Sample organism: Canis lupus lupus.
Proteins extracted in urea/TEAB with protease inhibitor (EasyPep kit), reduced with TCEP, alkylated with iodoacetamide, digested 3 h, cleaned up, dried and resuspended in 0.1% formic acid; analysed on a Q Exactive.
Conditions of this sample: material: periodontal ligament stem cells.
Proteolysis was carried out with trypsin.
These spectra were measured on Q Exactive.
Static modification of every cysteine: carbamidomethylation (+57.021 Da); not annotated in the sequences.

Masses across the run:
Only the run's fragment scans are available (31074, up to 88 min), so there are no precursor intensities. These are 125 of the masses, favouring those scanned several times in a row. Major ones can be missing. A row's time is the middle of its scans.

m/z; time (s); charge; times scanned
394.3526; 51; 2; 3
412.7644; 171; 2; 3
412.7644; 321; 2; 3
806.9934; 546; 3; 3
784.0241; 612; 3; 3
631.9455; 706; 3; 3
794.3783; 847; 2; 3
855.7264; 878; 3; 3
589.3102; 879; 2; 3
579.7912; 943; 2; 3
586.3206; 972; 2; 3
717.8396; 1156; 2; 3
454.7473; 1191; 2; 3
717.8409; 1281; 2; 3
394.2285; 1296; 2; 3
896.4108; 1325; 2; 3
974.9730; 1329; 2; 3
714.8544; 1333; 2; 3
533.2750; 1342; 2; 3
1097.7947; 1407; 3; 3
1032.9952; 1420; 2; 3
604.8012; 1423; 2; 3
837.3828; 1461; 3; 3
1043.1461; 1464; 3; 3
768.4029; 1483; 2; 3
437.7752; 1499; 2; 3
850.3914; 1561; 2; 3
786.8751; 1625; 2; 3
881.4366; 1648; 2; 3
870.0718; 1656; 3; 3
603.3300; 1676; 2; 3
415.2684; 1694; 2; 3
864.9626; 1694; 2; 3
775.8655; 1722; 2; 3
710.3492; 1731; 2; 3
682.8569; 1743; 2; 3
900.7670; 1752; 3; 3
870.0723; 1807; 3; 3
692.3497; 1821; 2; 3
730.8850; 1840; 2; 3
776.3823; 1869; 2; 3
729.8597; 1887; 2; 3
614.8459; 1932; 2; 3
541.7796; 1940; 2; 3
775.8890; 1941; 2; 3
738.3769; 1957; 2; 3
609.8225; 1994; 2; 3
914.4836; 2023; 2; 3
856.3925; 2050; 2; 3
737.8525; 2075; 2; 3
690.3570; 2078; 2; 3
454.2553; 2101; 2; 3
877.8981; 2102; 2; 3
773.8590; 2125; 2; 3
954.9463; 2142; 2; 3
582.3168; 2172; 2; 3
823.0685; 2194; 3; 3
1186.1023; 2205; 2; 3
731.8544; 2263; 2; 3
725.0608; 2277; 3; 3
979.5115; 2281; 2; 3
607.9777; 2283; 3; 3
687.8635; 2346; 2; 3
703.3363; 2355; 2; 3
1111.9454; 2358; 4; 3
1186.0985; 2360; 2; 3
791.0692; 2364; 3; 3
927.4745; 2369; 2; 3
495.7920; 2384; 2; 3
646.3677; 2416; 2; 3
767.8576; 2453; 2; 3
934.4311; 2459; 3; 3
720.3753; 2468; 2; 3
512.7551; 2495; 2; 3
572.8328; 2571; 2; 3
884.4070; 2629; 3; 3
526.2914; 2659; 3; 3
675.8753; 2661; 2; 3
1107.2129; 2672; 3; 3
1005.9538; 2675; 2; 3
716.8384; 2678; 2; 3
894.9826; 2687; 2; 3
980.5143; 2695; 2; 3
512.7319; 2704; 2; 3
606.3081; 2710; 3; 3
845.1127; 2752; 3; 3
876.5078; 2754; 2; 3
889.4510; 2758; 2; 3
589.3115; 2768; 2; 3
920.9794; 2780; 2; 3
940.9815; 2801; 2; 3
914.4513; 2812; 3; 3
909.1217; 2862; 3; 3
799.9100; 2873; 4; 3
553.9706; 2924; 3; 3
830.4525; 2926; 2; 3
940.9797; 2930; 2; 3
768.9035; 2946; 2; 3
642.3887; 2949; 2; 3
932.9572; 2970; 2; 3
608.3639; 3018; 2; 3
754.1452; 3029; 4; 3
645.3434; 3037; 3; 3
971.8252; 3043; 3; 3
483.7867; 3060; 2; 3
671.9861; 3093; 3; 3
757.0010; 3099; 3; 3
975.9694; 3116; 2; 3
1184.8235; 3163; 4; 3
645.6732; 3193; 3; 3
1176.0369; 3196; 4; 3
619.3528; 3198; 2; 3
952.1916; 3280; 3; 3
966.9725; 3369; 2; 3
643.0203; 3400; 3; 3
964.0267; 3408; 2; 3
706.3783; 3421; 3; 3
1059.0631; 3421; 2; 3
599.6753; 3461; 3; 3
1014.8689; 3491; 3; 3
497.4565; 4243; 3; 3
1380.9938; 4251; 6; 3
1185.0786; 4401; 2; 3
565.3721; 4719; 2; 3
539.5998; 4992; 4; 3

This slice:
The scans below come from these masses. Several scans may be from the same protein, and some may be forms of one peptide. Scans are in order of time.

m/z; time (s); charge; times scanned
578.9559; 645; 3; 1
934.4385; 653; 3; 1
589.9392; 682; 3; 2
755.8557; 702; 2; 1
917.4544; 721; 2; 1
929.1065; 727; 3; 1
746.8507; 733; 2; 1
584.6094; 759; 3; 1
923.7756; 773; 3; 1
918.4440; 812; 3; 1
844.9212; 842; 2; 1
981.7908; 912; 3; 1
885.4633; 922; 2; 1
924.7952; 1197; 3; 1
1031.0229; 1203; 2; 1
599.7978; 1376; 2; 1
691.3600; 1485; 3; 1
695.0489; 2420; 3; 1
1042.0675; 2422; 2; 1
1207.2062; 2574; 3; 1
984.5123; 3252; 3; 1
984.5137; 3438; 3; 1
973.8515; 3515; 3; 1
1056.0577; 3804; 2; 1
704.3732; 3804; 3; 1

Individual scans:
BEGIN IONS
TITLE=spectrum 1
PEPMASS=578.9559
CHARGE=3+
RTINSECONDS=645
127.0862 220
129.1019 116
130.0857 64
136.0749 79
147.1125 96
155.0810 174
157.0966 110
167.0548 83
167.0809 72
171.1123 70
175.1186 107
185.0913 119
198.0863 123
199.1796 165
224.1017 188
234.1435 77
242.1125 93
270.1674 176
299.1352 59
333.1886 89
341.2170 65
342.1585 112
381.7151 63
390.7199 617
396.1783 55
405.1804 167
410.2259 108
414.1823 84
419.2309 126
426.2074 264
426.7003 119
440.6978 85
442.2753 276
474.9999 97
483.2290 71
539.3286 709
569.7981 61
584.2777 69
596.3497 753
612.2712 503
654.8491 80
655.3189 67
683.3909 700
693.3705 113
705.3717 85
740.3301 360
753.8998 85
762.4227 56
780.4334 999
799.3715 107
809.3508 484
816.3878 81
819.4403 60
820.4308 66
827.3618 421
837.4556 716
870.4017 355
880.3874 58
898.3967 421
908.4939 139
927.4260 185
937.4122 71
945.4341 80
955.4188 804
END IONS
Candidates:
1. RGPN[Deamidated]GEAGSAGPSGPPGLR [95%]
Peak labels: int. GP-CO 127.0862, int. GP 155.0810, int. PS-CO 157.0966, int. PS-H2O 167.0809, int. GL 171.1123, y1 175.1186, int. PS 185.0913, int. GPS-H2O 224.1017, int. GPS 242.1125, y5++ 270.1674, int. GPSG 299.1352, y7-H2O++ 333.1886, b7++ 342.1585, y8-H2O++ 381.7151, y8++ 390.7199, b9-H2O++ 405.1804, y9-H2O++ 410.2259, b9++ 414.1823, y9++ 419.2309, b4 426.2074, b10-H2O++ 440.6978, y4 442.2753, b5 483.2290, y5 539.3286, a6 584.2777, y6 596.3497, b6 612.2712, b8 740.3301, y8-H2O 762.4227, y8 780.4334, a9 799.3715, b9-H2O 809.3508, y9-H2O 819.4403, y9-NH3 820.4308, b9 827.3618, y9 837.4556, a10 870.4017, b10-H2O 880.3874, b10 898.3967, y10 908.4939, a11 927.4260, b11-H2O 937.4122, b11 955.4188

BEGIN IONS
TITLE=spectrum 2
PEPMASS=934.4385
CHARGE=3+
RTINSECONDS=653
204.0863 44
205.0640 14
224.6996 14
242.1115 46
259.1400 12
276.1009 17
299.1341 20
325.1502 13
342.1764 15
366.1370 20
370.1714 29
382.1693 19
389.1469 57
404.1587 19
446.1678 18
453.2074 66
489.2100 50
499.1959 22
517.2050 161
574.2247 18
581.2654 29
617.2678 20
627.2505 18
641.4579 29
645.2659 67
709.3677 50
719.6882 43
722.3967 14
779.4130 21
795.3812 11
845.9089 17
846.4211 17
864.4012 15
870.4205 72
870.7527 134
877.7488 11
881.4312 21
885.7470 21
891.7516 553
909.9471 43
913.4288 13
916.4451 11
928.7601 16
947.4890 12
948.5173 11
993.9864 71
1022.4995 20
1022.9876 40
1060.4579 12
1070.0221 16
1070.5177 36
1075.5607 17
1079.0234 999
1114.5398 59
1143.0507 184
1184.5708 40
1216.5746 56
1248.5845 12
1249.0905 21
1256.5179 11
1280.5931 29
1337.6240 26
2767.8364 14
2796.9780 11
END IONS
Candidates:
1. GAP[Oxidation]GAM[Oxidation]GAP[Oxidation]GPAGATGDRGEAGPAGPAGPAGPR [70%]
Peak labels: int. M[Oxidation]G 205.0640, b3 242.1115, int. GAM[Oxidation] 276.1009, b4 299.1341, a5 342.1764, b5 370.1714, int. P[Oxidation]GAM[Oxidation] 389.1469, int. P[Oxidation]GAM[Oxidation]G 446.1678, b6-CH4SO 453.2074, a6 489.2100, b6-H2O 499.1959, b6 517.2050, b7 574.2247, b8-CH4SO 581.2654, a8 617.2678, b8-H2O 627.2505, b8 645.2659, y16++ 709.3677, y8 722.3967, y9 779.4130, y18++ 795.3812, y19++ 845.9089, y20++ 881.4312, y31+++ 891.7516, y21++ 909.9471, parent-NH3+++ 928.7601, y11 947.4890, y23++ 993.9864, y24++ 1022.4995, y25-H2O++ 1070.0221, y25-NH3++ 1070.5177, y13 1075.5607, y25++ 1079.0234, y26++ 1114.5398, y27++ 1143.0507, y28-CH4SO++ 1184.5708, y28++ 1216.5746, y30++ 1280.5931

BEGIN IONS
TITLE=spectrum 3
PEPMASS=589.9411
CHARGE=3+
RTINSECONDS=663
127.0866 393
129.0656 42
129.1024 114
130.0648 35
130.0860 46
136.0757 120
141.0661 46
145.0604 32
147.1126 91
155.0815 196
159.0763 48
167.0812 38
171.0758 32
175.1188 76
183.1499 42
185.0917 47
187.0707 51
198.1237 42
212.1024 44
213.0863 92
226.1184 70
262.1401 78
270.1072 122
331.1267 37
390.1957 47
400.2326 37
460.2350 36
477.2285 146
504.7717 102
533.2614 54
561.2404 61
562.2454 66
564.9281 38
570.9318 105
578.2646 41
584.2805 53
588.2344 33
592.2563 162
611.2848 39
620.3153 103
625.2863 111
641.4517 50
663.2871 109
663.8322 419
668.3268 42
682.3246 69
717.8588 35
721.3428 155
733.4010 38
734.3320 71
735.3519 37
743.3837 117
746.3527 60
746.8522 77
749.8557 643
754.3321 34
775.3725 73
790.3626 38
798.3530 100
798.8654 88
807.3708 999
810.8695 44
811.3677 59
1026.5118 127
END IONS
Candidates:
1. GPN[Deamidated]GDSGRPGEP[Oxidation]GLMGPR [85%]
Peak labels: a2 127.0866, int. SG 145.0604, b2 155.0815, int. GE-CO 159.0763, int. P[Oxidation]G 171.0758, y1 175.1188, int. PN[Deamidated]-CO 185.0917, int. GE 187.0707, int. PN[Deamidated] 213.0863, b3 270.1072, y4 460.2350, y17+++ 570.9318, y12++ 620.3153, y13++ 663.8322, y14++ 721.3428, y7 743.3837, y15++ 749.8557, y16++ 807.3708, y10 1026.5118

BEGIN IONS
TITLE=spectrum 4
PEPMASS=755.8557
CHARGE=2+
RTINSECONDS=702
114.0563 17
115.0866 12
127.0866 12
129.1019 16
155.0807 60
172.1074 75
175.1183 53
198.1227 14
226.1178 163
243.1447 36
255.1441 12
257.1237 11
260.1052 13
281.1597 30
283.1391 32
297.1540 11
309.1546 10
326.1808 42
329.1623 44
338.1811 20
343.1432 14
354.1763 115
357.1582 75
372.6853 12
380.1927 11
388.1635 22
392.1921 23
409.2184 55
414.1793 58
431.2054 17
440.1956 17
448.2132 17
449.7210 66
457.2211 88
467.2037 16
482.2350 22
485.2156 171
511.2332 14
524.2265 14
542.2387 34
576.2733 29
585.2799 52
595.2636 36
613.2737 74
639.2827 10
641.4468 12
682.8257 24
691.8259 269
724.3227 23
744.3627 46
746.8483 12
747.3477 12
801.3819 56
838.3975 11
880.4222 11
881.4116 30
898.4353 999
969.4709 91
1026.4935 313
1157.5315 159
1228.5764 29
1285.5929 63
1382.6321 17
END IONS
Candidates:
1. GAPGAMGAPGPAGATGDR [99%]
Peak labels: int. PG-CO 127.0866, int. PG 155.0807, y1 175.1183, a3 198.1227, b3 226.1178, a4 255.1441, int. GAM 260.1052, b4 283.1391, int. APGA 297.1540, a5 326.1808, b5 354.1763, int. PGAM 357.1582, int. PGPAG 380.1927, y9-H2O++ 392.1921, int. PGAMG 414.1793, y4 448.2132, y10++ 449.7210, a6 457.2211, b6-H2O 467.2037, b6 485.2156, b7-H2O 524.2265, b7 542.2387, y6 576.2733, a8 585.2799, b8-H2O 595.2636, b8 613.2737, y16-H2O++ 682.8257, y16++ 691.8259, y8 744.3627, parent-H2O++ 746.8483, parent-NH3++ 747.3477, y9 801.3819, y10-H2O 880.4222, y10-NH3 881.4116, y10 898.4353, y11 969.4709, y12 1026.4935, y13 1157.5315, y14 1228.5764, y15 1285.5929, y16 1382.6321

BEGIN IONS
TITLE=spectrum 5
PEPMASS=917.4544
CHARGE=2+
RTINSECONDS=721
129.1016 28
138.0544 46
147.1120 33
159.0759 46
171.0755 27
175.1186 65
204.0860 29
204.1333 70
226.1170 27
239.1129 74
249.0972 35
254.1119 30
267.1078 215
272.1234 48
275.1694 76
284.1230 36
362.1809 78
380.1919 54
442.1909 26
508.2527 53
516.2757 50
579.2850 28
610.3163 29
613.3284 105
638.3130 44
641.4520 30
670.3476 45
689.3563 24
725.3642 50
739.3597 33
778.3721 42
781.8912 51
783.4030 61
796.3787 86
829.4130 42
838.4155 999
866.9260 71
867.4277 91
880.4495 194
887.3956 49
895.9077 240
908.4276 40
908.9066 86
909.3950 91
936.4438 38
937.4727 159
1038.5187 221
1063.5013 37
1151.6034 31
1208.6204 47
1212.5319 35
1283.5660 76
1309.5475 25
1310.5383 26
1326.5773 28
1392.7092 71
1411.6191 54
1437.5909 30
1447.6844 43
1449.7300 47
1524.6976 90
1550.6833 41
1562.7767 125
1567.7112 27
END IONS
Candidates:
1. TGP[Oxidation]P[Oxidation]GPSGITGPP[Oxidation]GPP[Oxidation]GAAGK [75%]
Peak labels: y1-H2O 129.1016, y1 147.1120, b2 159.0759, int. GP[Oxidation] 171.0755, y2 204.1333, b3-H2O 254.1119, b3 272.1234, y3 275.1694, int. GP[Oxidation]P[Oxidation] 284.1230, b5 442.1909, y6 516.2757, y7 613.3284, y8 670.3476, y17++ 725.3642, b9-H2O 778.3721, y18++ 781.8912, y9 783.4030, b9 796.3787, y19-H2O++ 829.4130, y19++ 838.4155, y20++ 866.9260, y20++ M+1 867.4277, y10 880.4495, b11-H2O 936.4438, y11 937.4727, y12 1038.5187, y13 1151.6034, y14 1208.6204, y16 1392.7092, y17 1449.7300, y18 1562.7767

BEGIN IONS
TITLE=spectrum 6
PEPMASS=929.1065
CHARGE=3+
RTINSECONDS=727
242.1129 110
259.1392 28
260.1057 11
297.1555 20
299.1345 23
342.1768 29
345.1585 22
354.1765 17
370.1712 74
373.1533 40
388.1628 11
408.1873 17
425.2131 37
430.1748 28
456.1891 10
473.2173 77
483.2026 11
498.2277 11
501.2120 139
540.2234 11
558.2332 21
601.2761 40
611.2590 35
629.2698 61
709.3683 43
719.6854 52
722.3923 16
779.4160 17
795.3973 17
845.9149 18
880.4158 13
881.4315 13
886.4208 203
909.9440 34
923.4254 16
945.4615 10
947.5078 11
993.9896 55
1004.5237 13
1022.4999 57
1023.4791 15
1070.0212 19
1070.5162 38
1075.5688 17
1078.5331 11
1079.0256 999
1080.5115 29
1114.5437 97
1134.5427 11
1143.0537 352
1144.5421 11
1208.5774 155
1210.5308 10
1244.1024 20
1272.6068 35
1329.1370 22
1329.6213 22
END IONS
Candidates:
1. GAP[Oxidation]GAMGAP[Oxidation]GPAGATGDRGEAGPAGPAGPAGPR [90%]
Peak labels: b3 242.1129, int. GAM 260.1057, int. PAGA 297.1555, b4 299.1345, a5 342.1768, b5 370.1712, int. P[Oxidation]GAM 373.1533, int. P[Oxidation]GAMG 430.1748, a6 473.2173, b6-H2O 483.2026, b6 501.2120, b7-H2O 540.2234, b7 558.2332, a8 601.2761, b8-H2O 611.2590, b8 629.2698, y16++ 709.3683, y8 722.3923, y9 779.4160, y18++ 795.3973, y19++ 845.9149, y20++ 881.4315, y31+++ 886.4208, y21++ 909.9440, parent-NH3+++ 923.4254, y22++ 945.4615, y11 947.5078, y23++ 993.9896, y12 1004.5237, y24++ 1022.4999, y25-H2O++ 1070.0212, y25-NH3++ 1070.5162, y13 1075.5688, y25++ 1079.0256, y26++ 1114.5437, y27-NH3++ 1134.5427, y27++ 1143.0537, y28++ 1208.5774, y29++ 1244.1024, y30++ 1272.6068, y31++ 1329.1370

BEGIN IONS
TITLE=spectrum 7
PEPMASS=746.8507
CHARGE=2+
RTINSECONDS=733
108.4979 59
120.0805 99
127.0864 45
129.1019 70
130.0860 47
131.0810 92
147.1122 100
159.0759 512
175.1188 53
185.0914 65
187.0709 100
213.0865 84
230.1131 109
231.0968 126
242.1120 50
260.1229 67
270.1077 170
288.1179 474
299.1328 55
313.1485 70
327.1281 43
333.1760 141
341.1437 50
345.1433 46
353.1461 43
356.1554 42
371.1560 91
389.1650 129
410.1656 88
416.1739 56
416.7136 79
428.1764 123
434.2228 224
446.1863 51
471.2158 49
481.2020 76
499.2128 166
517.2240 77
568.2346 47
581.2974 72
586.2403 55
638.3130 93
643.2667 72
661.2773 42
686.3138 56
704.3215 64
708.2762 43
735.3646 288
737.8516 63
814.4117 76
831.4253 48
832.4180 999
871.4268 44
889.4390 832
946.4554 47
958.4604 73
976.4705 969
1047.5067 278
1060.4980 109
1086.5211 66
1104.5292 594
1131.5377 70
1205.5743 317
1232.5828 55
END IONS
Candidates:
1. TGETGASGPPGFTGEK [99%]
Peak labels: immonium F 120.0805, y1-H2O 129.1019, y1-NH3 130.0860, a2 131.0810, y1 147.1122, b2 159.0759, int. GE 187.0709, int. ET-H2O 213.0865, int. TGA 230.1131, int. ET 231.0968, int. SGP 242.1120, a3 260.1229, b3-H2O 270.1077, b3 288.1179, int. ASGP 313.1485, y3 333.1760, b4-H2O 371.1560, b4 389.1650, y8++ 416.7136, b5-H2O 428.1764, y4 434.2228, b5 446.1863, b6-H2O 499.2128, b6 517.2240, y5 581.2974, b7-H2O 586.2403, y6 638.3130, b8-H2O 643.2667, b8 661.2773, y7 735.3646, y8-H2O 814.4117, y8 832.4180, y9-H2O 871.4268, y9 889.4390, y10-H2O 958.4604, y10 976.4705, y11 1047.5067, y12-H2O 1086.5211, y12 1104.5292, y13 1205.5743

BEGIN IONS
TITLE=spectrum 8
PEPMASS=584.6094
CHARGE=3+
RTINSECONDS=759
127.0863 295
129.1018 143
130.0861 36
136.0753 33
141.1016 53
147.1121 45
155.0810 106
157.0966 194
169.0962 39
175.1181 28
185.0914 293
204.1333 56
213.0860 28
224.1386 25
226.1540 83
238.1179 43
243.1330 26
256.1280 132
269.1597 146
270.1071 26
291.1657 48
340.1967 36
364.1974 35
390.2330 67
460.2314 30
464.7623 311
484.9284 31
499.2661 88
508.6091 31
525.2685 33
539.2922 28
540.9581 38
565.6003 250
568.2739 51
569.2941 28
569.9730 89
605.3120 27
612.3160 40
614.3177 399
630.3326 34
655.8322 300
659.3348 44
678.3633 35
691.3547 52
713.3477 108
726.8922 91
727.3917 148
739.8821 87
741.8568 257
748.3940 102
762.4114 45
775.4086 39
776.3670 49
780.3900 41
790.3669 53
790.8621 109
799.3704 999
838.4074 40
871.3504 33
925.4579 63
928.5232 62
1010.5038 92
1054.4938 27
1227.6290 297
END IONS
Relative to scan 3, this peptide measures about 16.00 Da lighter. Shared peaks include scan 3's b2, b3, y1 and y4. Shifted by that mass, divided by the ion's charge: that scan's y7 to 727.3917, y10 to 1010.5038, y12++ to 612.3160, y13++ to 655.8322, y14++ to 713.3477.
Candidates:
1. GPN[Deamidated]GDSGRPGEPGLMGPR [90%]
Peak labels: a2 127.0863, b2 155.0810, y1 175.1181, int. PN[Deamidated]-CO 185.0914, int. PN[Deamidated] 213.0860, b3 270.1071, y7++ 364.1974, y4 460.2314, y17+++ 565.6003, y12++ 612.3160, y6 630.3326, y13++ 655.8322, y14++ 713.3477, y7 727.3917, y15++ 741.8568, y16-H2O++ 790.3669, y16-NH3++ 790.8621, y16++ 799.3704, y10 1010.5038

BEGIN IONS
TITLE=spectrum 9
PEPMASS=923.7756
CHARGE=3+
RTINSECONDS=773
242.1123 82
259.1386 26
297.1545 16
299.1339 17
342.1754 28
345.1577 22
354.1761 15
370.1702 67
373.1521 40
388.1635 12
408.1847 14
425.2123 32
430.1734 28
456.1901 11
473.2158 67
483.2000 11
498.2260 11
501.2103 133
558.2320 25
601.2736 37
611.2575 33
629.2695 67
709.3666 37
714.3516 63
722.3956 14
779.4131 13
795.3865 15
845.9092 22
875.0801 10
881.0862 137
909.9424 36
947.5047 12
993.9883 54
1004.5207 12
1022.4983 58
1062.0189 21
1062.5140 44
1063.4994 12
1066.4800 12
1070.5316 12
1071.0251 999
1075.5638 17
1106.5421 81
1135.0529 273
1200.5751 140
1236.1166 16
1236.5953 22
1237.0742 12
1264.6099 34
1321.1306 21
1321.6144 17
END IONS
Relative to scan 6, the neutral mass is about 15.99 Da lighter. The peaks in common include that scan's y12, y13, y16++, y18++, y19++, y21++, y23++ and y24++. Moved by the same mass, divided by the ion's charge: that scan's y25++ to 1071.0251, y26++ to 1106.5421, y27++ to 1135.0529, y28++ to 1200.5751, y30++ to 1264.6099.
Candidates:
1. GAP[Oxidation]GAMGAPGPAGATGDRGEAGPAGPAGPAGPR [99%]
Peak labels: b3 242.1123, int. PAGA 297.1545, b4 299.1339, a5 342.1754, b5 370.1702, int. P[Oxidation]GAM 373.1521, int. P[Oxidation]GAMG 430.1734, a6 473.2158, b6-H2O 483.2000, b6 501.2103, b7 558.2320, a8 601.2736, b8-H2O 611.2575, b8 629.2695, y16++ 709.3666, y8 722.3956, y9 779.4131, y18++ 795.3865, y19++ 845.9092, y31+++ 881.0862, y21++ 909.9424, y11 947.5047, y23++ 993.9883, y12 1004.5207, y24++ 1022.4983, y25-H2O++ 1062.0189, y25-NH3++ 1062.5140, y25++ 1071.0251, y13 1075.5638, y26++ 1106.5421, y27++ 1135.0529, y28++ 1200.5751, y30++ 1264.6099, y31++ 1321.1306

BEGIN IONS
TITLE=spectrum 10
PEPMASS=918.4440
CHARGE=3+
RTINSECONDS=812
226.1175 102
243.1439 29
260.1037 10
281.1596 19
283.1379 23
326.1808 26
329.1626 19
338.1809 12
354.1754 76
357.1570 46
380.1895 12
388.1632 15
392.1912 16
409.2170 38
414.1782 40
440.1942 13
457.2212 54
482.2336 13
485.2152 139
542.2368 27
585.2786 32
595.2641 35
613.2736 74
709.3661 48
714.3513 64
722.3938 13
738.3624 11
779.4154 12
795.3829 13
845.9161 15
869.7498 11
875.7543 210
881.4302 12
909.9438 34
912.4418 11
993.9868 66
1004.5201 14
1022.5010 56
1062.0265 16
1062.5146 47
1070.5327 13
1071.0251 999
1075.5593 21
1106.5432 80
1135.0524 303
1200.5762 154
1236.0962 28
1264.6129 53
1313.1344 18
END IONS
Compared with scan 9, the neutral mass is about 15.99 Da lighter. Recurring here: scan 9's y21++, y23++, y24++, y25++, y26++, y27++, y28++ and y30++. Shifted by that mass: that scan's b3 to 226.1175, b4 to 283.1379, b5 to 354.1754, b6 to 485.2152, b7 to 542.2368.
Candidates:
1. GAPGAMGAPGPAGATGDRGEAGPAGPAGPAGPR [99%]
Peak labels: b3 226.1175, int. GAM 260.1037, b4 283.1379, a5 326.1808, b5 354.1754, int. PGAM 357.1570, int. PGPAG 380.1895, int. PGAMG 414.1782, a6 457.2212, b6 485.2152, b7 542.2368, a8 585.2786, b8-H2O 595.2641, b8 613.2736, y16++ 709.3661, y8 722.3938, y9 779.4154, y18++ 795.3829, y19++ 845.9161, y31+++ 875.7543, y20++ 881.4302, y21++ 909.9438, parent-H2O+++ 912.4418, y23++ 993.9868, y12 1004.5201, y24++ 1022.5010, y25-H2O++ 1062.0265, y25-NH3++ 1062.5146, y25++ 1071.0251, y13 1075.5593, y26++ 1106.5432, y27++ 1135.0524, y28++ 1200.5762, y29++ 1236.0962, y30++ 1264.6129, y31++ 1313.1344

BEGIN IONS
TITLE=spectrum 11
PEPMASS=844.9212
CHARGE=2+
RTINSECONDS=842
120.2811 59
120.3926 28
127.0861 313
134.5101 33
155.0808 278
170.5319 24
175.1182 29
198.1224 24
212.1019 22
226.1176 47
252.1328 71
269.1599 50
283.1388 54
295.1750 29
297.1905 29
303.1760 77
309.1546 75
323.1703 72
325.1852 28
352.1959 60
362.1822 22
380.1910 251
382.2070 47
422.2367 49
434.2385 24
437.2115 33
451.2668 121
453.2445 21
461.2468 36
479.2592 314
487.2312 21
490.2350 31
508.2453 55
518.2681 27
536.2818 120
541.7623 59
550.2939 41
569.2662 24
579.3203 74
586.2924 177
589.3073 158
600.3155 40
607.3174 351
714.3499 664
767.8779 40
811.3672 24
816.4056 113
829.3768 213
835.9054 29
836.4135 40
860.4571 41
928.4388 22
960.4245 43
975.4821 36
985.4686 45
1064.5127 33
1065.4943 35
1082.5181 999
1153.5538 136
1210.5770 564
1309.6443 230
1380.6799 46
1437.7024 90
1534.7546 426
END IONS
Candidates:
1. GPPGAVGAPGVN[Deamidated]GAPGEAGR [99%]
Peak labels: a2 127.0861, b2 155.0808, y1 175.1182, int. PGA 226.1176, b3 252.1328, int. GAPG 283.1388, y3 303.1760, b4 309.1546, int. PPGA 323.1703, int. PGAV 325.1852, a5 352.1959, b5-H2O 362.1822, b5 380.1910, int. PGAVG 382.2070, int. PPGAV 422.2367, a6 451.2668, int. PGAVGA 453.2445, b6-H2O 461.2468, b6 479.2592, b7-H2O 518.2681, b7 536.2818, y12++ 541.7623, y6-NH3 569.2662, a8 579.3203, y6 586.2924, b8-H2O 589.3073, b8 607.3174, y8 714.3499, y18++ 767.8779, y9-H2O 811.3672, y19++ 816.4056, y9 829.3768, parent-H2O++ 835.9054, parent-H2O++ M+1 836.4135, b11 860.4571, y10 928.4388, b12 975.4821, y11 985.4686, y12-H2O 1064.5127, y12-NH3 1065.4943, y12 1082.5181, y13 1153.5538, y14 1210.5770, y15 1309.6443, y16 1380.6799, y17 1437.7024, y18 1534.7546

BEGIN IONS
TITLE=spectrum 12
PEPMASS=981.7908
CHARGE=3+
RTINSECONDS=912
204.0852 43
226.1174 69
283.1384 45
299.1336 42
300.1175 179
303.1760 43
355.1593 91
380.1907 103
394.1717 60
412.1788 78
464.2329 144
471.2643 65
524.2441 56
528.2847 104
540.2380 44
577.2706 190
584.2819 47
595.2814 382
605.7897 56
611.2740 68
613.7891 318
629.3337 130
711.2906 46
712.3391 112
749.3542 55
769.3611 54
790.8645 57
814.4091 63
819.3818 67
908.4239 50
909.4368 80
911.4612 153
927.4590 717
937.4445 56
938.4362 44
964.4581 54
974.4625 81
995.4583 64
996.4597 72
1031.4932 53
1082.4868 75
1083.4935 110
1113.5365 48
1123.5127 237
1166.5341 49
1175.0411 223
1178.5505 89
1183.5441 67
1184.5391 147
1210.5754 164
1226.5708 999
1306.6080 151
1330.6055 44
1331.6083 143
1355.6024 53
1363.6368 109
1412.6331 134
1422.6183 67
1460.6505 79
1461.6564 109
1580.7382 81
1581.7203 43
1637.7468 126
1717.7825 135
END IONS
Candidates:
1. GPPGASGAPGPQGFQGPAGEP[Oxidation]GEP[Oxidation]GQTGPAGAR [75%]
Peak labels: int. PQ 226.1174, int. GPQ 283.1384, int. P[Oxidation]GQ 299.1336, int. GEP[Oxidation] 300.1175, y3 303.1760, int. PAGE 355.1593, b5 380.1907, y10++ 464.2329, y5 471.2643, b7 524.2441, y6 528.2847, b8-H2O 577.2706, int. PGPQGF 584.2819, b8 595.2814, y13++ 613.7891, y7 629.3337, b10 749.3542, y17++ 790.8645, y9 814.4091, y18++ 819.3818, y10 927.4590, b12 974.4625, b13 1031.4932, y25-NH3++ 1166.5341, y25++ 1175.0411, b14 1178.5505, y13 1226.5708, b15 1306.6080, y14 1355.6024, b16 1363.6368, y15 1412.6331, y17 1580.7382, y18 1637.7468, b20 1717.7825

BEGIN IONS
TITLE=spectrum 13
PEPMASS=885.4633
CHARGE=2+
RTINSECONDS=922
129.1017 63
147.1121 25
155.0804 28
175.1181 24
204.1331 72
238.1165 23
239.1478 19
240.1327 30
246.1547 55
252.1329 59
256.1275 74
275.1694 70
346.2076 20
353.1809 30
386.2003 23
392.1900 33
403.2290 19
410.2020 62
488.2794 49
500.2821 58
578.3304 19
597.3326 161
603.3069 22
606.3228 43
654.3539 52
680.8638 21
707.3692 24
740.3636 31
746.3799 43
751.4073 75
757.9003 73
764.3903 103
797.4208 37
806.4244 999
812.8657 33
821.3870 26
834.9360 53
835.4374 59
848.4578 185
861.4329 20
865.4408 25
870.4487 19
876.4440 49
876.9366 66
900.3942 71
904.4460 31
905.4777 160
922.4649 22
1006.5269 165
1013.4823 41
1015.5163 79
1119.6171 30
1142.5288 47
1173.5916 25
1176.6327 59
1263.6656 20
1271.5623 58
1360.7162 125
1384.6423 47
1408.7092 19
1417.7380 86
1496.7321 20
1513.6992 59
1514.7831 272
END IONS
Candidates:
1. TGPPGPSGITGPPGPPGAAGK [99%]
Peak labels: y1-H2O 129.1017, y1 147.1121, int. GP 155.0804, y2 204.1331, b3-H2O 238.1165, int. GPP 252.1329, b3 256.1275, y3 275.1694, y4 346.2076, b4 353.1809, y5-NH3 386.2003, b5-H2O 392.1900, y5 403.2290, b5 410.2020, y6 500.2821, y7 597.3326, y8 654.3539, y16++ 680.8638, b9-H2O 746.3799, y9 751.4073, y18++ 757.9003, b9 764.3903, y19-H2O++ 797.4208, y19++ 806.4244, y20++ 834.9360, y20++ M+1 835.4374, y10 848.4578, b10 865.4408, b11-H2O 904.4460, y11 905.4777, b11 922.4649, y12 1006.5269, y13 1119.6171, b14 1173.5916, y14 1176.6327, y15 1263.6656, y16 1360.7162, y17 1417.7380, y18 1514.7831

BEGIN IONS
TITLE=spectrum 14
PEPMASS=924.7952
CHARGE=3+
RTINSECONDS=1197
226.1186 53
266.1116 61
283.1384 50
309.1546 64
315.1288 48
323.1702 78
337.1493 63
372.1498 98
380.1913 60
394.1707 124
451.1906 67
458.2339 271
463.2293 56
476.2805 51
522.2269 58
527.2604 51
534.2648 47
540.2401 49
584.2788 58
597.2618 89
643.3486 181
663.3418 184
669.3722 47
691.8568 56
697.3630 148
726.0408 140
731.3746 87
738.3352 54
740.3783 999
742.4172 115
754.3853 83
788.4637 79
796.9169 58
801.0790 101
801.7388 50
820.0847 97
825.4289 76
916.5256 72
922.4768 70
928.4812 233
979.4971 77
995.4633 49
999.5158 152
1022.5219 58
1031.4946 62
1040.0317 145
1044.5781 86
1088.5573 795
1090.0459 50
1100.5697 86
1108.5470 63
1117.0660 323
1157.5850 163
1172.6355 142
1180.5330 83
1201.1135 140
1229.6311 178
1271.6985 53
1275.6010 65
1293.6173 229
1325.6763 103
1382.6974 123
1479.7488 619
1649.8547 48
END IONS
Candidates:
1. GEQGPAGPPGFQGLPGPAGTAGEVGKPGER [99%]
Peak labels: int. GPA 226.1186, int. QGP 283.1384, int. GPPG 309.1546, b3 315.1288, int. PAGP 323.1702, b4 372.1498, int. PGPAG 380.1913, b5-H2O 451.1906, y4 458.2339, b6-H2O 522.2269, int. PPGFQ 527.2604, b6 540.2401, int. PPGFQG 584.2788, b7 597.2618, y6 643.3486, y14++ 663.3418, y15++ 691.8568, y16-H2O++ 731.3746, y16++ 740.3783, y7 742.4172, y17++ 796.9169, y27+++ 820.0847, y18++ 825.4289, y9 928.4812, b11 995.4633, y10 999.5158, y22++ 1040.0317, y23++ 1088.5573, y11 1100.5697, y24-NH3++ 1108.5470, y24++ 1117.0660, y12 1157.5850, b13 1180.5330, y26++ 1201.1135, y27++ 1229.6311, b14-H2O 1275.6010, b14 1293.6173, y14 1325.6763, y15 1382.6974, y16 1479.7488, y18 1649.8547

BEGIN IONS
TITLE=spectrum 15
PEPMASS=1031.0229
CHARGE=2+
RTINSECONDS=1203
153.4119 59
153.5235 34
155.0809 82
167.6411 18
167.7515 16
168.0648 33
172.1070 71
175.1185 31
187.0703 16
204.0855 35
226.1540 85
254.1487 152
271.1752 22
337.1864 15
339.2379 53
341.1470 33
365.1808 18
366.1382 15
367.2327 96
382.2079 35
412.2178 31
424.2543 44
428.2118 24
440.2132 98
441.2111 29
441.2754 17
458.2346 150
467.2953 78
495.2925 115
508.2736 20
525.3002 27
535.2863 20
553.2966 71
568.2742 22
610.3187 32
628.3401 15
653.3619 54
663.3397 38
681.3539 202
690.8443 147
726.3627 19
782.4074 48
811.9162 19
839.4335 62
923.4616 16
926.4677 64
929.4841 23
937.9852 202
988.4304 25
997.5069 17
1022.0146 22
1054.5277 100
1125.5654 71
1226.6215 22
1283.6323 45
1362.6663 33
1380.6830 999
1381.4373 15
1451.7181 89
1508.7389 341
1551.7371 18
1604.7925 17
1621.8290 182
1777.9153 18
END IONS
Candidates:
1. GEPGVLGAPGTAGASGPGGLPGER [99%]
Peak labels: int. PG 155.0809, y1 175.1185, b2 187.0703, int. PGV 254.1487, b4 341.1470, int. PGVL 367.2327, a5 412.2178, int. PGVLG 424.2543, b5 440.2132, y4-NH3 441.2111, y4 458.2346, int. PGVLGA 495.2925, a6 525.3002, b6-H2O 535.2863, b6 553.2966, b7 610.3187, y6 628.3401, a8 653.3619, b8-H2O 663.3397, b8 681.3539, y16++ 690.8443, y17++ 726.3627, y8 782.4074, y9 839.4335, y10 926.4677, y22++ 937.9852, y11 997.5069, parent-H2O++ 1022.0146, y12 1054.5277, y13 1125.5654, y15 1283.6323, y16-H2O 1362.6663, y16 1380.6830, y17 1451.7181, y18 1508.7389, y19-NH3 1604.7925, y19 1621.8290, y21 1777.9153

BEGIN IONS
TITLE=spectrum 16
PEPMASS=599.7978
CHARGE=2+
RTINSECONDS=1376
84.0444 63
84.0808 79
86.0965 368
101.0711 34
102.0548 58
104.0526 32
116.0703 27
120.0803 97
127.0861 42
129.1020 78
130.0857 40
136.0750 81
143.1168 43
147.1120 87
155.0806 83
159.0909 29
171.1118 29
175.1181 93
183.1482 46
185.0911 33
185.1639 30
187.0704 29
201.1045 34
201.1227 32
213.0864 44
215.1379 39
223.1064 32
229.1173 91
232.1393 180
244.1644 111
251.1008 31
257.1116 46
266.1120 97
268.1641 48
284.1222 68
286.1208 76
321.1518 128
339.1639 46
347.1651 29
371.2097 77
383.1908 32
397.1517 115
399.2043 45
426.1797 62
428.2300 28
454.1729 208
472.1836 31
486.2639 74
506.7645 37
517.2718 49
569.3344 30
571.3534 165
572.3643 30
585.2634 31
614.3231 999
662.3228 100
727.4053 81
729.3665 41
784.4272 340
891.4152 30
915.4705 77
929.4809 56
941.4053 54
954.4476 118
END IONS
Candidates:
1. EGPMGLPGIDGR [99%]
Peak labels: immonium E-H2O 84.0444, immonium L/I 86.0965, a1 102.0548, immonium M 104.0526, int. GP-CO 127.0861, int. GL-CO 143.1168, int. GP 155.0806, int. GL 171.1118, y1 175.1181, b2 187.0704, int. ID-CO 201.1227, int. ID 229.1173, y2 232.1393, b3-H2O 266.1120, int. GLP 268.1641, b3 284.1222, int. GPM 286.1208, y3 347.1651, int. PGID 383.1908, b4-H2O 397.1517, int. PMGL 399.2043, b5-H2O 454.1729, b5 472.1836, y10++ 506.7645, y5 517.2718, b6 585.2634, y6 614.3231, y7 727.4053, y8 784.4272, y9 915.4705

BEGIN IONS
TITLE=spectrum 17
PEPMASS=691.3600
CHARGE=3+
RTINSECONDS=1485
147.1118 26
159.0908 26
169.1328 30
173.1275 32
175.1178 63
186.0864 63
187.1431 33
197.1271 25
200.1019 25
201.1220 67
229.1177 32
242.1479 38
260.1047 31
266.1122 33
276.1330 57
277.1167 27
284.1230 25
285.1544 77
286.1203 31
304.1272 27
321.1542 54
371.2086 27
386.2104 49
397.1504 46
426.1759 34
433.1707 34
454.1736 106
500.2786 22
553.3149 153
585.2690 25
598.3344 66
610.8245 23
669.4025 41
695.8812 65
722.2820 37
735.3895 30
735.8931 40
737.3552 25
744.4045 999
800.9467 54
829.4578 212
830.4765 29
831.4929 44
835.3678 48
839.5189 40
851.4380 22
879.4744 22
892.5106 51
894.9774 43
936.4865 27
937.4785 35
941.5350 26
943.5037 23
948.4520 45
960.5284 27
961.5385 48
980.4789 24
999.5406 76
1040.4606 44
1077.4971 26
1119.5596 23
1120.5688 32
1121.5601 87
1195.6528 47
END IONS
Relative to scan 16, this peptide measures about 873.48 Da heavier. The peaks in common include scan 16's b3, b6 and y1. Moved by the same mass, divided by the ion's charge: scan 16's y10++ to 943.5037 (y20++ here).
Candidates:
1. EGPMGLPGIDGRPGPIGPAGAR [90%]
Peak labels: y1 175.1178, int. AGA 200.1019, int. ID-CO 201.1220, int. ID 229.1177, b3-H2O 266.1122, b3 284.1230, int. GPM 286.1203, b4-H2O 397.1504, b5-H2O 454.1736, y12++ 553.3149, b6 585.2690, y13++ 610.8245, y15++ 695.8812, y16-NH3++ 735.8931, y16++ 744.4045, y17++ 800.9467, y18++ 829.4578, y19++ 894.9774, y20++ 943.5037

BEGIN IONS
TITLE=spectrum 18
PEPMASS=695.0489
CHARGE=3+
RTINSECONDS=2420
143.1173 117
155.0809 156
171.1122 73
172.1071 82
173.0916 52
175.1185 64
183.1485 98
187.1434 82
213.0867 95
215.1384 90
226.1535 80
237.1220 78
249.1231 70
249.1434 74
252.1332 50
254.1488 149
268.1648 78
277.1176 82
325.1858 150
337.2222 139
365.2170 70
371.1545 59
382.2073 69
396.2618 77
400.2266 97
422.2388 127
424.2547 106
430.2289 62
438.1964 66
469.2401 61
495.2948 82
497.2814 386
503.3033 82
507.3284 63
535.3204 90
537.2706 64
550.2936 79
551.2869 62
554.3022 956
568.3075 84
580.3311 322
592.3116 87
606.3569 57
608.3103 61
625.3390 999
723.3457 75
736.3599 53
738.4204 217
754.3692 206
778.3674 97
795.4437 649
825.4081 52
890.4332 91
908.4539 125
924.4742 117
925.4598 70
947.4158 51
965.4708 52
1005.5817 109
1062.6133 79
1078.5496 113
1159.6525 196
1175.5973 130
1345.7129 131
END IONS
Candidates:
1. GLPGVAGSVGEPGPLGIAGPPGAR [99%]
Peak labels: a2 143.1173, int. PG 155.0809, b2 171.1122, y1 175.1185, y5++ 249.1434, int. PGP 252.1332, int. PGV 254.1488, b3 268.1648, b4 325.1858, int. PGPL 365.2170, int. PGVAG 382.2073, a5 396.2618, y4 400.2266, int. PGPLG 422.2388, b5 424.2547, int. PGVAGS 469.2401, b6 495.2948, y5 497.2814, int. PGPLGI 535.3204, y6-NH3 537.2706, y6 554.3022, y13++ 580.3311, y7-NH3 608.3103, y7 625.3390, b11 924.4742, y11 1005.5817, b13 1078.5496, y13 1159.6525, b14 1175.5973, b16 1345.7129

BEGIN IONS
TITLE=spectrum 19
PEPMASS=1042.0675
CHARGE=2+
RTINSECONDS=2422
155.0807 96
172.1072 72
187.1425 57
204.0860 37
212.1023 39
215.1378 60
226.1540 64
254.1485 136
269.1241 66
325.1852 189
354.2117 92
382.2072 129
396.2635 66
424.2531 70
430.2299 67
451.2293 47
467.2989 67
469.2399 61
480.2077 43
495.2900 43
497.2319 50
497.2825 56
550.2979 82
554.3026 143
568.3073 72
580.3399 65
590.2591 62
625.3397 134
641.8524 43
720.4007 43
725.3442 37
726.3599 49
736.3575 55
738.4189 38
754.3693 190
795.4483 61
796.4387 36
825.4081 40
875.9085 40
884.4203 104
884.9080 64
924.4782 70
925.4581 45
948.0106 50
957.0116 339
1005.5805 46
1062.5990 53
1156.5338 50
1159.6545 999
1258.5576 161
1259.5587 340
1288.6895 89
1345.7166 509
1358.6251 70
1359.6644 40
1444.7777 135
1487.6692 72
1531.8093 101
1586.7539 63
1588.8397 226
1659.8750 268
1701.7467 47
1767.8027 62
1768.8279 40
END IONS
The same neutral mass as scan 18, in a different charge state and at about the same time. Shared peaks include scan 18's b11, b16, y5, y6, y7, y11, y13 and y13++.
Candidates:
1. GLPGVAGSVGEPGPLGIAGPPGAR [99%]
Peak labels: int. PGV 254.1485, b4 325.1852, b5 424.2531, a6 467.2989, int. PGVAGS 469.2399, b6 495.2900, y5 497.2825, y6 554.3026, y13++ 580.3399, y7 625.3397, b9-H2O 720.4007, b9 738.4189, b11 924.4782, y22-H2O++ 948.0106, y22++ 957.0116, y11 1005.5805, y12 1062.5990, y13 1159.6545, b15 1288.6895, b16 1345.7166, y16 1444.7777, y17 1531.8093, y18 1588.8397, y19 1659.8750
Probable second peptide in the scan: GPNLDVEVPDVDLECPDAK/2 at m/z 1041.49, with b2 155.0807, b3 269.1241, b4 382.2072, y4 430.2299, b5 497.2319, y5 590.2591, b7 725.3442, y11 1258.5576

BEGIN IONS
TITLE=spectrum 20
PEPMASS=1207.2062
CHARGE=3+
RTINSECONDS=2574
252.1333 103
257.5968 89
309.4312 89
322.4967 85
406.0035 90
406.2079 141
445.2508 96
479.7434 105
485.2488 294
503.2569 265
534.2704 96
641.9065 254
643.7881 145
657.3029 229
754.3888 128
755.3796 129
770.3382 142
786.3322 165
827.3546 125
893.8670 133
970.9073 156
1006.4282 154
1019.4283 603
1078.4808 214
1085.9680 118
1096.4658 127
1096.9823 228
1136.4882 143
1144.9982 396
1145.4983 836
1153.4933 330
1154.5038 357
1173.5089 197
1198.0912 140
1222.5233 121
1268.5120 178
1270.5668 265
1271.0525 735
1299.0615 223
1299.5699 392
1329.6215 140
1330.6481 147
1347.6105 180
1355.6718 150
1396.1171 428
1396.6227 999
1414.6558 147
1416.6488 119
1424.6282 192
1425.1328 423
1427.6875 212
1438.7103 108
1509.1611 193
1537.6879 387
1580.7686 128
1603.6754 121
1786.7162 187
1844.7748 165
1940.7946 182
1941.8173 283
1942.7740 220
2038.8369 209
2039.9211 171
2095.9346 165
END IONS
Candidates:
1. GSQGSQGPAGPPGPPGPPGPPGPSGGGYDFGYEGDFYR isolated at M+2 [90%]
Peak labels: int. GPP 252.1333, int. PGPPG 406.2079, y3 485.2488, int. PPGPPG 503.2569, y5 657.3029, b9 770.3382, y6 786.3322, b10 827.3546, y16++ 893.8670, y18++ 970.9073, y8 1006.4282, y19++ 1019.4283, b13 1078.4808, y21++ 1096.4658, y9-NH3 1136.4882, y22++ 1144.9982, y22++ M+1 1145.4983, y9 1153.4933, y9 M+1 1154.5038, y23++ 1173.5089, y10 1268.5120, y25++ 1270.5668, y26++ 1299.0615, y26++ M+1 1299.5699, b16 1329.6215, y27++ 1347.6105, y28++ 1396.1171, y28++ M+1 1396.6227, y29++ 1424.6282, y29++ M+1 1425.1328, b19 1580.7686, y16 1786.7162, y18 1940.7946

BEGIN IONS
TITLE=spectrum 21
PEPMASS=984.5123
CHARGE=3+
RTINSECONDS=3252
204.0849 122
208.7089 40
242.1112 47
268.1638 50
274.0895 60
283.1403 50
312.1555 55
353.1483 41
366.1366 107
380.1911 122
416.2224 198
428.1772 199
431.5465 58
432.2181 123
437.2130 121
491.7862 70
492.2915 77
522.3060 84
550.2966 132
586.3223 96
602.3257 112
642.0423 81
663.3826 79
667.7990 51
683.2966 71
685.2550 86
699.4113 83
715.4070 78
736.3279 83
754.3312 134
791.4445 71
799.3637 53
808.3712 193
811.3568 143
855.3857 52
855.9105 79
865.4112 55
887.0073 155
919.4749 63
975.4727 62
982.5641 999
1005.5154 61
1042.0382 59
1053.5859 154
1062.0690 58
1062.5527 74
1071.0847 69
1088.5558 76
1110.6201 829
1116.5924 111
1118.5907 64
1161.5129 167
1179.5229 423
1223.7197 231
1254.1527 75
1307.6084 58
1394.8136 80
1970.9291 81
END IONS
Candidates:
1. GPSGEPGTAGPP[Oxidation]GTPGPQGLLGAPGILGLP[Oxidation]GSR [25%]
2. GPSGEPGTAGPP[Oxidation]GTPGPQGLLGAP[Oxidation]GILGLPGSR [10%]
Localization is not certain.
Peak labels under the best match: b3 242.1112, int. PGI 268.1638, int. GPQ 283.1403, int. PGPQ 380.1911, b5 428.1772, y4 432.2181, int. PGPQG 437.2130, y10++ 491.7862, y10++ M+1 492.2915, int. PGPQGL 550.2966, y6 602.3257, b8 683.2966, y7 715.4070, b9-H2O 736.3279, b9 754.3312, b10 811.3568, y19++ 887.0073, y10 982.5641, y23-H2O++ 1062.0690, y23++ 1071.0847, y12 1110.6201, b14-H2O 1161.5129, b14 1179.5229, y13 1223.7197, y28-NH3++ 1254.1527

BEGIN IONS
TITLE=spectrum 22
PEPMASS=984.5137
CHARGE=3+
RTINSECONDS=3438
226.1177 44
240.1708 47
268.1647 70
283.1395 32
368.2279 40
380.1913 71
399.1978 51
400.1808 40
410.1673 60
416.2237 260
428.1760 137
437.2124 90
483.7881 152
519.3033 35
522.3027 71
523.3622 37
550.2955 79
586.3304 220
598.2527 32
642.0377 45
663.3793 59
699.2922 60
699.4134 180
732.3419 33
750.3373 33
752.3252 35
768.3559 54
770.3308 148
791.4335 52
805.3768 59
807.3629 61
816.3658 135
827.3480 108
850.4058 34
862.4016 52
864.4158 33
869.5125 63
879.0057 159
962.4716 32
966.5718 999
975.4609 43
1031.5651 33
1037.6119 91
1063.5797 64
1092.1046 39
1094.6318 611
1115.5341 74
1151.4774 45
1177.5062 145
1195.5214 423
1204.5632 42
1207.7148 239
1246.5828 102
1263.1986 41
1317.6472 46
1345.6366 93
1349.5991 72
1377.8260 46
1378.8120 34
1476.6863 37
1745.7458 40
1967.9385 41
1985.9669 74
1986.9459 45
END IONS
Candidates:
1. GPSGEP[Oxidation]GTAGPP[Oxidation]GTPGPQGLLGAPGILGLPGSR [70%]
Peak labels: int. PQ 226.1177, int. PGI 268.1647, int. GPQ 283.1395, int. PGPQ 380.1913, y4-NH3 399.1978, a5 400.1808, b5-H2O 410.1673, y4 416.2237, b5 428.1760, int. PGPQG 437.2124, y10++ 483.7881, y11++ 519.3033, int. PGPQGL 550.2955, y6 586.3304, b7 598.2527, b8 699.2922, y7 699.4134, b9-H2O 752.3252, b9 770.3308, b10 827.3480, y9 869.5125, y19++ 879.0057, y10 966.5718, y11 1037.6119, y12 1094.6318, b14-H2O 1177.5062, b14 1195.5214, y13 1207.7148, b16 1349.5991, y15 1377.8260, b23-H2O 1967.9385, b23 1985.9669

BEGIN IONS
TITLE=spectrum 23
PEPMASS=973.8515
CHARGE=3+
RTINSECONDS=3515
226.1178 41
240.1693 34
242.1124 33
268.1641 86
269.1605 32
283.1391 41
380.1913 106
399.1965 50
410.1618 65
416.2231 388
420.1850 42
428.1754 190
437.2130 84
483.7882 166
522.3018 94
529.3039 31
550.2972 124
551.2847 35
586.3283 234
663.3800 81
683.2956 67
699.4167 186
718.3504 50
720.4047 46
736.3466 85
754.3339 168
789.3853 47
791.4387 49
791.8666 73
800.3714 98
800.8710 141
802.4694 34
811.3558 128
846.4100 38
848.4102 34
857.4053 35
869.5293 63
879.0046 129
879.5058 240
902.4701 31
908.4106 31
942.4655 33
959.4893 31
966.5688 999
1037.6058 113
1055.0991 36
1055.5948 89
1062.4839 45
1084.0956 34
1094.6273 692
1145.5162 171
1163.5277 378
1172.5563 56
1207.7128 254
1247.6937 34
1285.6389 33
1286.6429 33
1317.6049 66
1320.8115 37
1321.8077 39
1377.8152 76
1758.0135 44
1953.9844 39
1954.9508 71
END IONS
Candidates:
1. GPSGEPGTAGPPGTPGPQGLLGAPGILGLPGSR [98%]
Peak labels: int. PQ 226.1178, b3 242.1124, int. PGI 268.1641, int. GPQ 283.1391, int. PGPQ 380.1913, y4-NH3 399.1965, b5-H2O 410.1618, y4 416.2231, b5 428.1754, int. PGPQG 437.2130, y10++ 483.7882, y5 529.3039, int. PGPQGL 550.2972, y6 586.3283, b8 683.2956, y7 699.4167, b9 754.3339, b10 811.3558, y19++ 879.0046, y19++ M+1 879.5058, b11 908.4106, y10 966.5688, y11 1037.6058, y23++ 1055.0991, b13 1062.4839, y12 1094.6273, b14-H2O 1145.5162, b14 1163.5277, y13 1207.7128, b16 1317.6049, y15 1377.8152

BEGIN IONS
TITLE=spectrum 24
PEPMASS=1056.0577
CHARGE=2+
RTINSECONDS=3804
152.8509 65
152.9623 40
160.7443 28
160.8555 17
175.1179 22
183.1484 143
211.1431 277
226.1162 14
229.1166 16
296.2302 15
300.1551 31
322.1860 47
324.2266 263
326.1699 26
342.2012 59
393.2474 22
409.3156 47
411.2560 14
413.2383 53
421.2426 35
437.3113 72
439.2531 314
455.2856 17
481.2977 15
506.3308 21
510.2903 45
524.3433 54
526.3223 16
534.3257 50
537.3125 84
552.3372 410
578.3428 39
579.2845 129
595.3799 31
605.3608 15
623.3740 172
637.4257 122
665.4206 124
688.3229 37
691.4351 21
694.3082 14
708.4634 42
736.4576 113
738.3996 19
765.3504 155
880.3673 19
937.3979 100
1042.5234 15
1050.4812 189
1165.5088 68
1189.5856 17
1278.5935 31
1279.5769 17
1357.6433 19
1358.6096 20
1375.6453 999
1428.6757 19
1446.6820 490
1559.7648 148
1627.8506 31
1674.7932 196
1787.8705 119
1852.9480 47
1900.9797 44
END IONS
Candidates:
1. LPILDIAPLDIGDADQEFR [99%]
Peak labels: y1 175.1179, a2 183.1484, b2 211.1431, int. LD 229.1166, a3 296.2302, int. DIA 300.1551, y2 322.1860, b3 324.2266, int. PLD 326.1699, int. ILD 342.2012, a4 409.3156, int. LDIA 413.2383, b4 437.3113, int. PILD 439.2531, int. ILDI 455.2856, a5 524.3433, b5-H2O 534.3257, b5 552.3372, y4 579.2845, int. PILDIA 623.3740, a6 637.4257, b6 665.4206, y12++ 688.3229, y5 694.3082, a7 708.4634, b7 736.4576, y6 765.3504, y8 937.3979, y9 1050.4812, y10 1165.5088, y11 1278.5935, y12-H2O 1357.6433, y12-NH3 1358.6096, y12 1375.6453, y13-H2O 1428.6757, y13 1446.6820, y14 1559.7648, y15 1674.7932, y16 1787.8705

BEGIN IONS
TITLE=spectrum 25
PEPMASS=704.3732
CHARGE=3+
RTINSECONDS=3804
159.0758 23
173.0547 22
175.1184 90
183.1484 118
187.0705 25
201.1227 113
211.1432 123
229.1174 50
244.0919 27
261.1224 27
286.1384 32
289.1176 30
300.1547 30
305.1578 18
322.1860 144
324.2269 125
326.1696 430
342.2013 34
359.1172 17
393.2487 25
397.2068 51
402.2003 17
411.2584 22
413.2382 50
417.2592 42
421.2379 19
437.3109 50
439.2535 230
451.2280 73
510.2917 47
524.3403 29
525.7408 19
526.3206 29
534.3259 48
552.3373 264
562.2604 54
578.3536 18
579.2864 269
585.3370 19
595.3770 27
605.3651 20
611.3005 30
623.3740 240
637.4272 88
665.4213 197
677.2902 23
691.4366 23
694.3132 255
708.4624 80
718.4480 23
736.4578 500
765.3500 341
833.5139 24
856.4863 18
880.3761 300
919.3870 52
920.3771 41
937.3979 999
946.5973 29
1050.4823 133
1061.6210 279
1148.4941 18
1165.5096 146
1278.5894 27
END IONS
Same neutral mass as scan 24, at another charge and at about the same time. Recurring here: that scan's y2, y4, y5, y6, y8, y9, y10 and y11.
Candidates:
1. LPILDIAPLDIGDADQEFR [99%]
Peak labels: int. DA-CO 159.0758, int. GD 173.0547, y1 175.1184, a2 183.1484, int. DA 187.0705, int. LD-CO 201.1227, b2 211.1432, int. LD 229.1174, int. DQ 244.0919, int. DIG 286.1384, int. DIA 300.1547, y2-NH3 305.1578, y2 322.1860, b3 324.2269, int. PLD 326.1696, int. ILD 342.2013, int. GDAD 359.1172, int. DIAP 397.2068, int. LDIA 413.2382, b4 437.3109, int. PILD 439.2535, y3 451.2280, a5 524.3403, y9++ 525.7408, b5-H2O 534.3259, b5 552.3373, y4-NH3 562.2604, y4 579.2864, int. PLDIGD 611.3005, int. PILDIA 623.3740, a6 637.4272, b6 665.4213, y5-NH3 677.2902, y5 694.3132, a7 708.4624, b7-H2O 718.4480, b7 736.4578, y6 765.3500, b8 833.5139, y7 880.3761, y8-H2O 919.3870, y8-NH3 920.3771, y8 937.3979, b9 946.5973, y9 1050.4823, b10 1061.6210, y10 1165.5096, y11 1278.5894

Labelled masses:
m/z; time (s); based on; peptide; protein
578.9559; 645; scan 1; RGPN[Deamidated]GEAGSAGPSGPPGLR; COL1A2
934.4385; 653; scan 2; GAP[Oxidation]GAM[Oxidation]GAP[Oxidation]GPAGATGDRGEAGPAGPAGPAGPR (uncertain); COL1A2, if the peptide is right
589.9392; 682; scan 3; GPN[Deamidated]GDSGRPGEP[Oxidation]GLMGPR; COL1A2
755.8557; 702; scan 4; GAPGAMGAPGPAGATGDR; COL1A2
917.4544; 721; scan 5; TGP[Oxidation]P[Oxidation]GPSGITGPP[Oxidation]GPP[Oxidation]GAAGK (uncertain); COL1A2, if the peptide is right
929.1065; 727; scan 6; GAP[Oxidation]GAMGAP[Oxidation]GPAGATGDRGEAGPAGPAGPAGPR; COL1A2
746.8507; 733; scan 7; TGETGASGPPGFTGEK; COL1A2
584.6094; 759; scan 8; GPN[Deamidated]GDSGRPGEPGLMGPR; COL1A2
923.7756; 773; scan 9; GAP[Oxidation]GAMGAPGPAGATGDRGEAGPAGPAGPAGPR; COL1A2
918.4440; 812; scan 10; GAPGAMGAPGPAGATGDRGEAGPAGPAGPAGPR; COL1A2
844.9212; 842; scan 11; GPPGAVGAPGVN[Deamidated]GAPGEAGR; COL1A2
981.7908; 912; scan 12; GPPGASGAPGPQGFQGPAGEP[Oxidation]GEP[Oxidation]GQTGPAGAR (uncertain); COL1A2, if the peptide is right
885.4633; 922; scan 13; TGPPGPSGITGPPGPPGAAGK; COL1A2
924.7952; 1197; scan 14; GEQGPAGPPGFQGLPGPAGTAGEVGKPGER; COL1A2
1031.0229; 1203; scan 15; GEPGVLGAPGTAGASGPGGLPGER; COL1A2
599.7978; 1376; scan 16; EGPMGLPGIDGR; COL1A2
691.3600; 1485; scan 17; EGPMGLPGIDGRPGPIGPAGAR; COL1A2
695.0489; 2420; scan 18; GLPGVAGSVGEPGPLGIAGPPGAR; COL1A2
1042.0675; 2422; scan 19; GLPGVAGSVGEPGPLGIAGPPGAR; COL1A2
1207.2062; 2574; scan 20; GSQGSQGPAGPPGPPGPPGPPGPSGGGYDFGYEGDFYR isolated at M+2; COL1A2
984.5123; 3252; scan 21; GPSGEPGTAGPP[Oxidation]GTPGPQGLLGAPGILGLP[Oxidation]GSR (only a guess); COL1A2, if the peptide is right
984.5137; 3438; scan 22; GPSGEP[Oxidation]GTAGPP[Oxidation]GTPGPQGLLGAPGILGLPGSR (uncertain); COL1A2, if the peptide is right
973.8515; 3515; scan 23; GPSGEPGTAGPPGTPGPQGLLGAPGILGLPGSR; COL1A2
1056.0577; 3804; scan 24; LPILDIAPLDIGDADQEFR; COL1A2
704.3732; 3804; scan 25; LPILDIAPLDIGDADQEFR; COL1A2

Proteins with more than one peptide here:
- Scans 1, 3, 4, 6, 7, 8, 9, 10, 11, 13, 14, 15, 16, 17, 18, 19, 20, 23, 24 and 25: 15 peptides of Collagen alpha-2(I) chain (COL1A2, O46392). These scans cover residues 381-399, 433-450, 465-486, 544-573, 622-645, 676-708, 795-815, 831-879, 883-926, 1081-1118 and 1339-1357 of its 1366 residues. Scans 2, 5, 12, 21 and 22 may belong here too.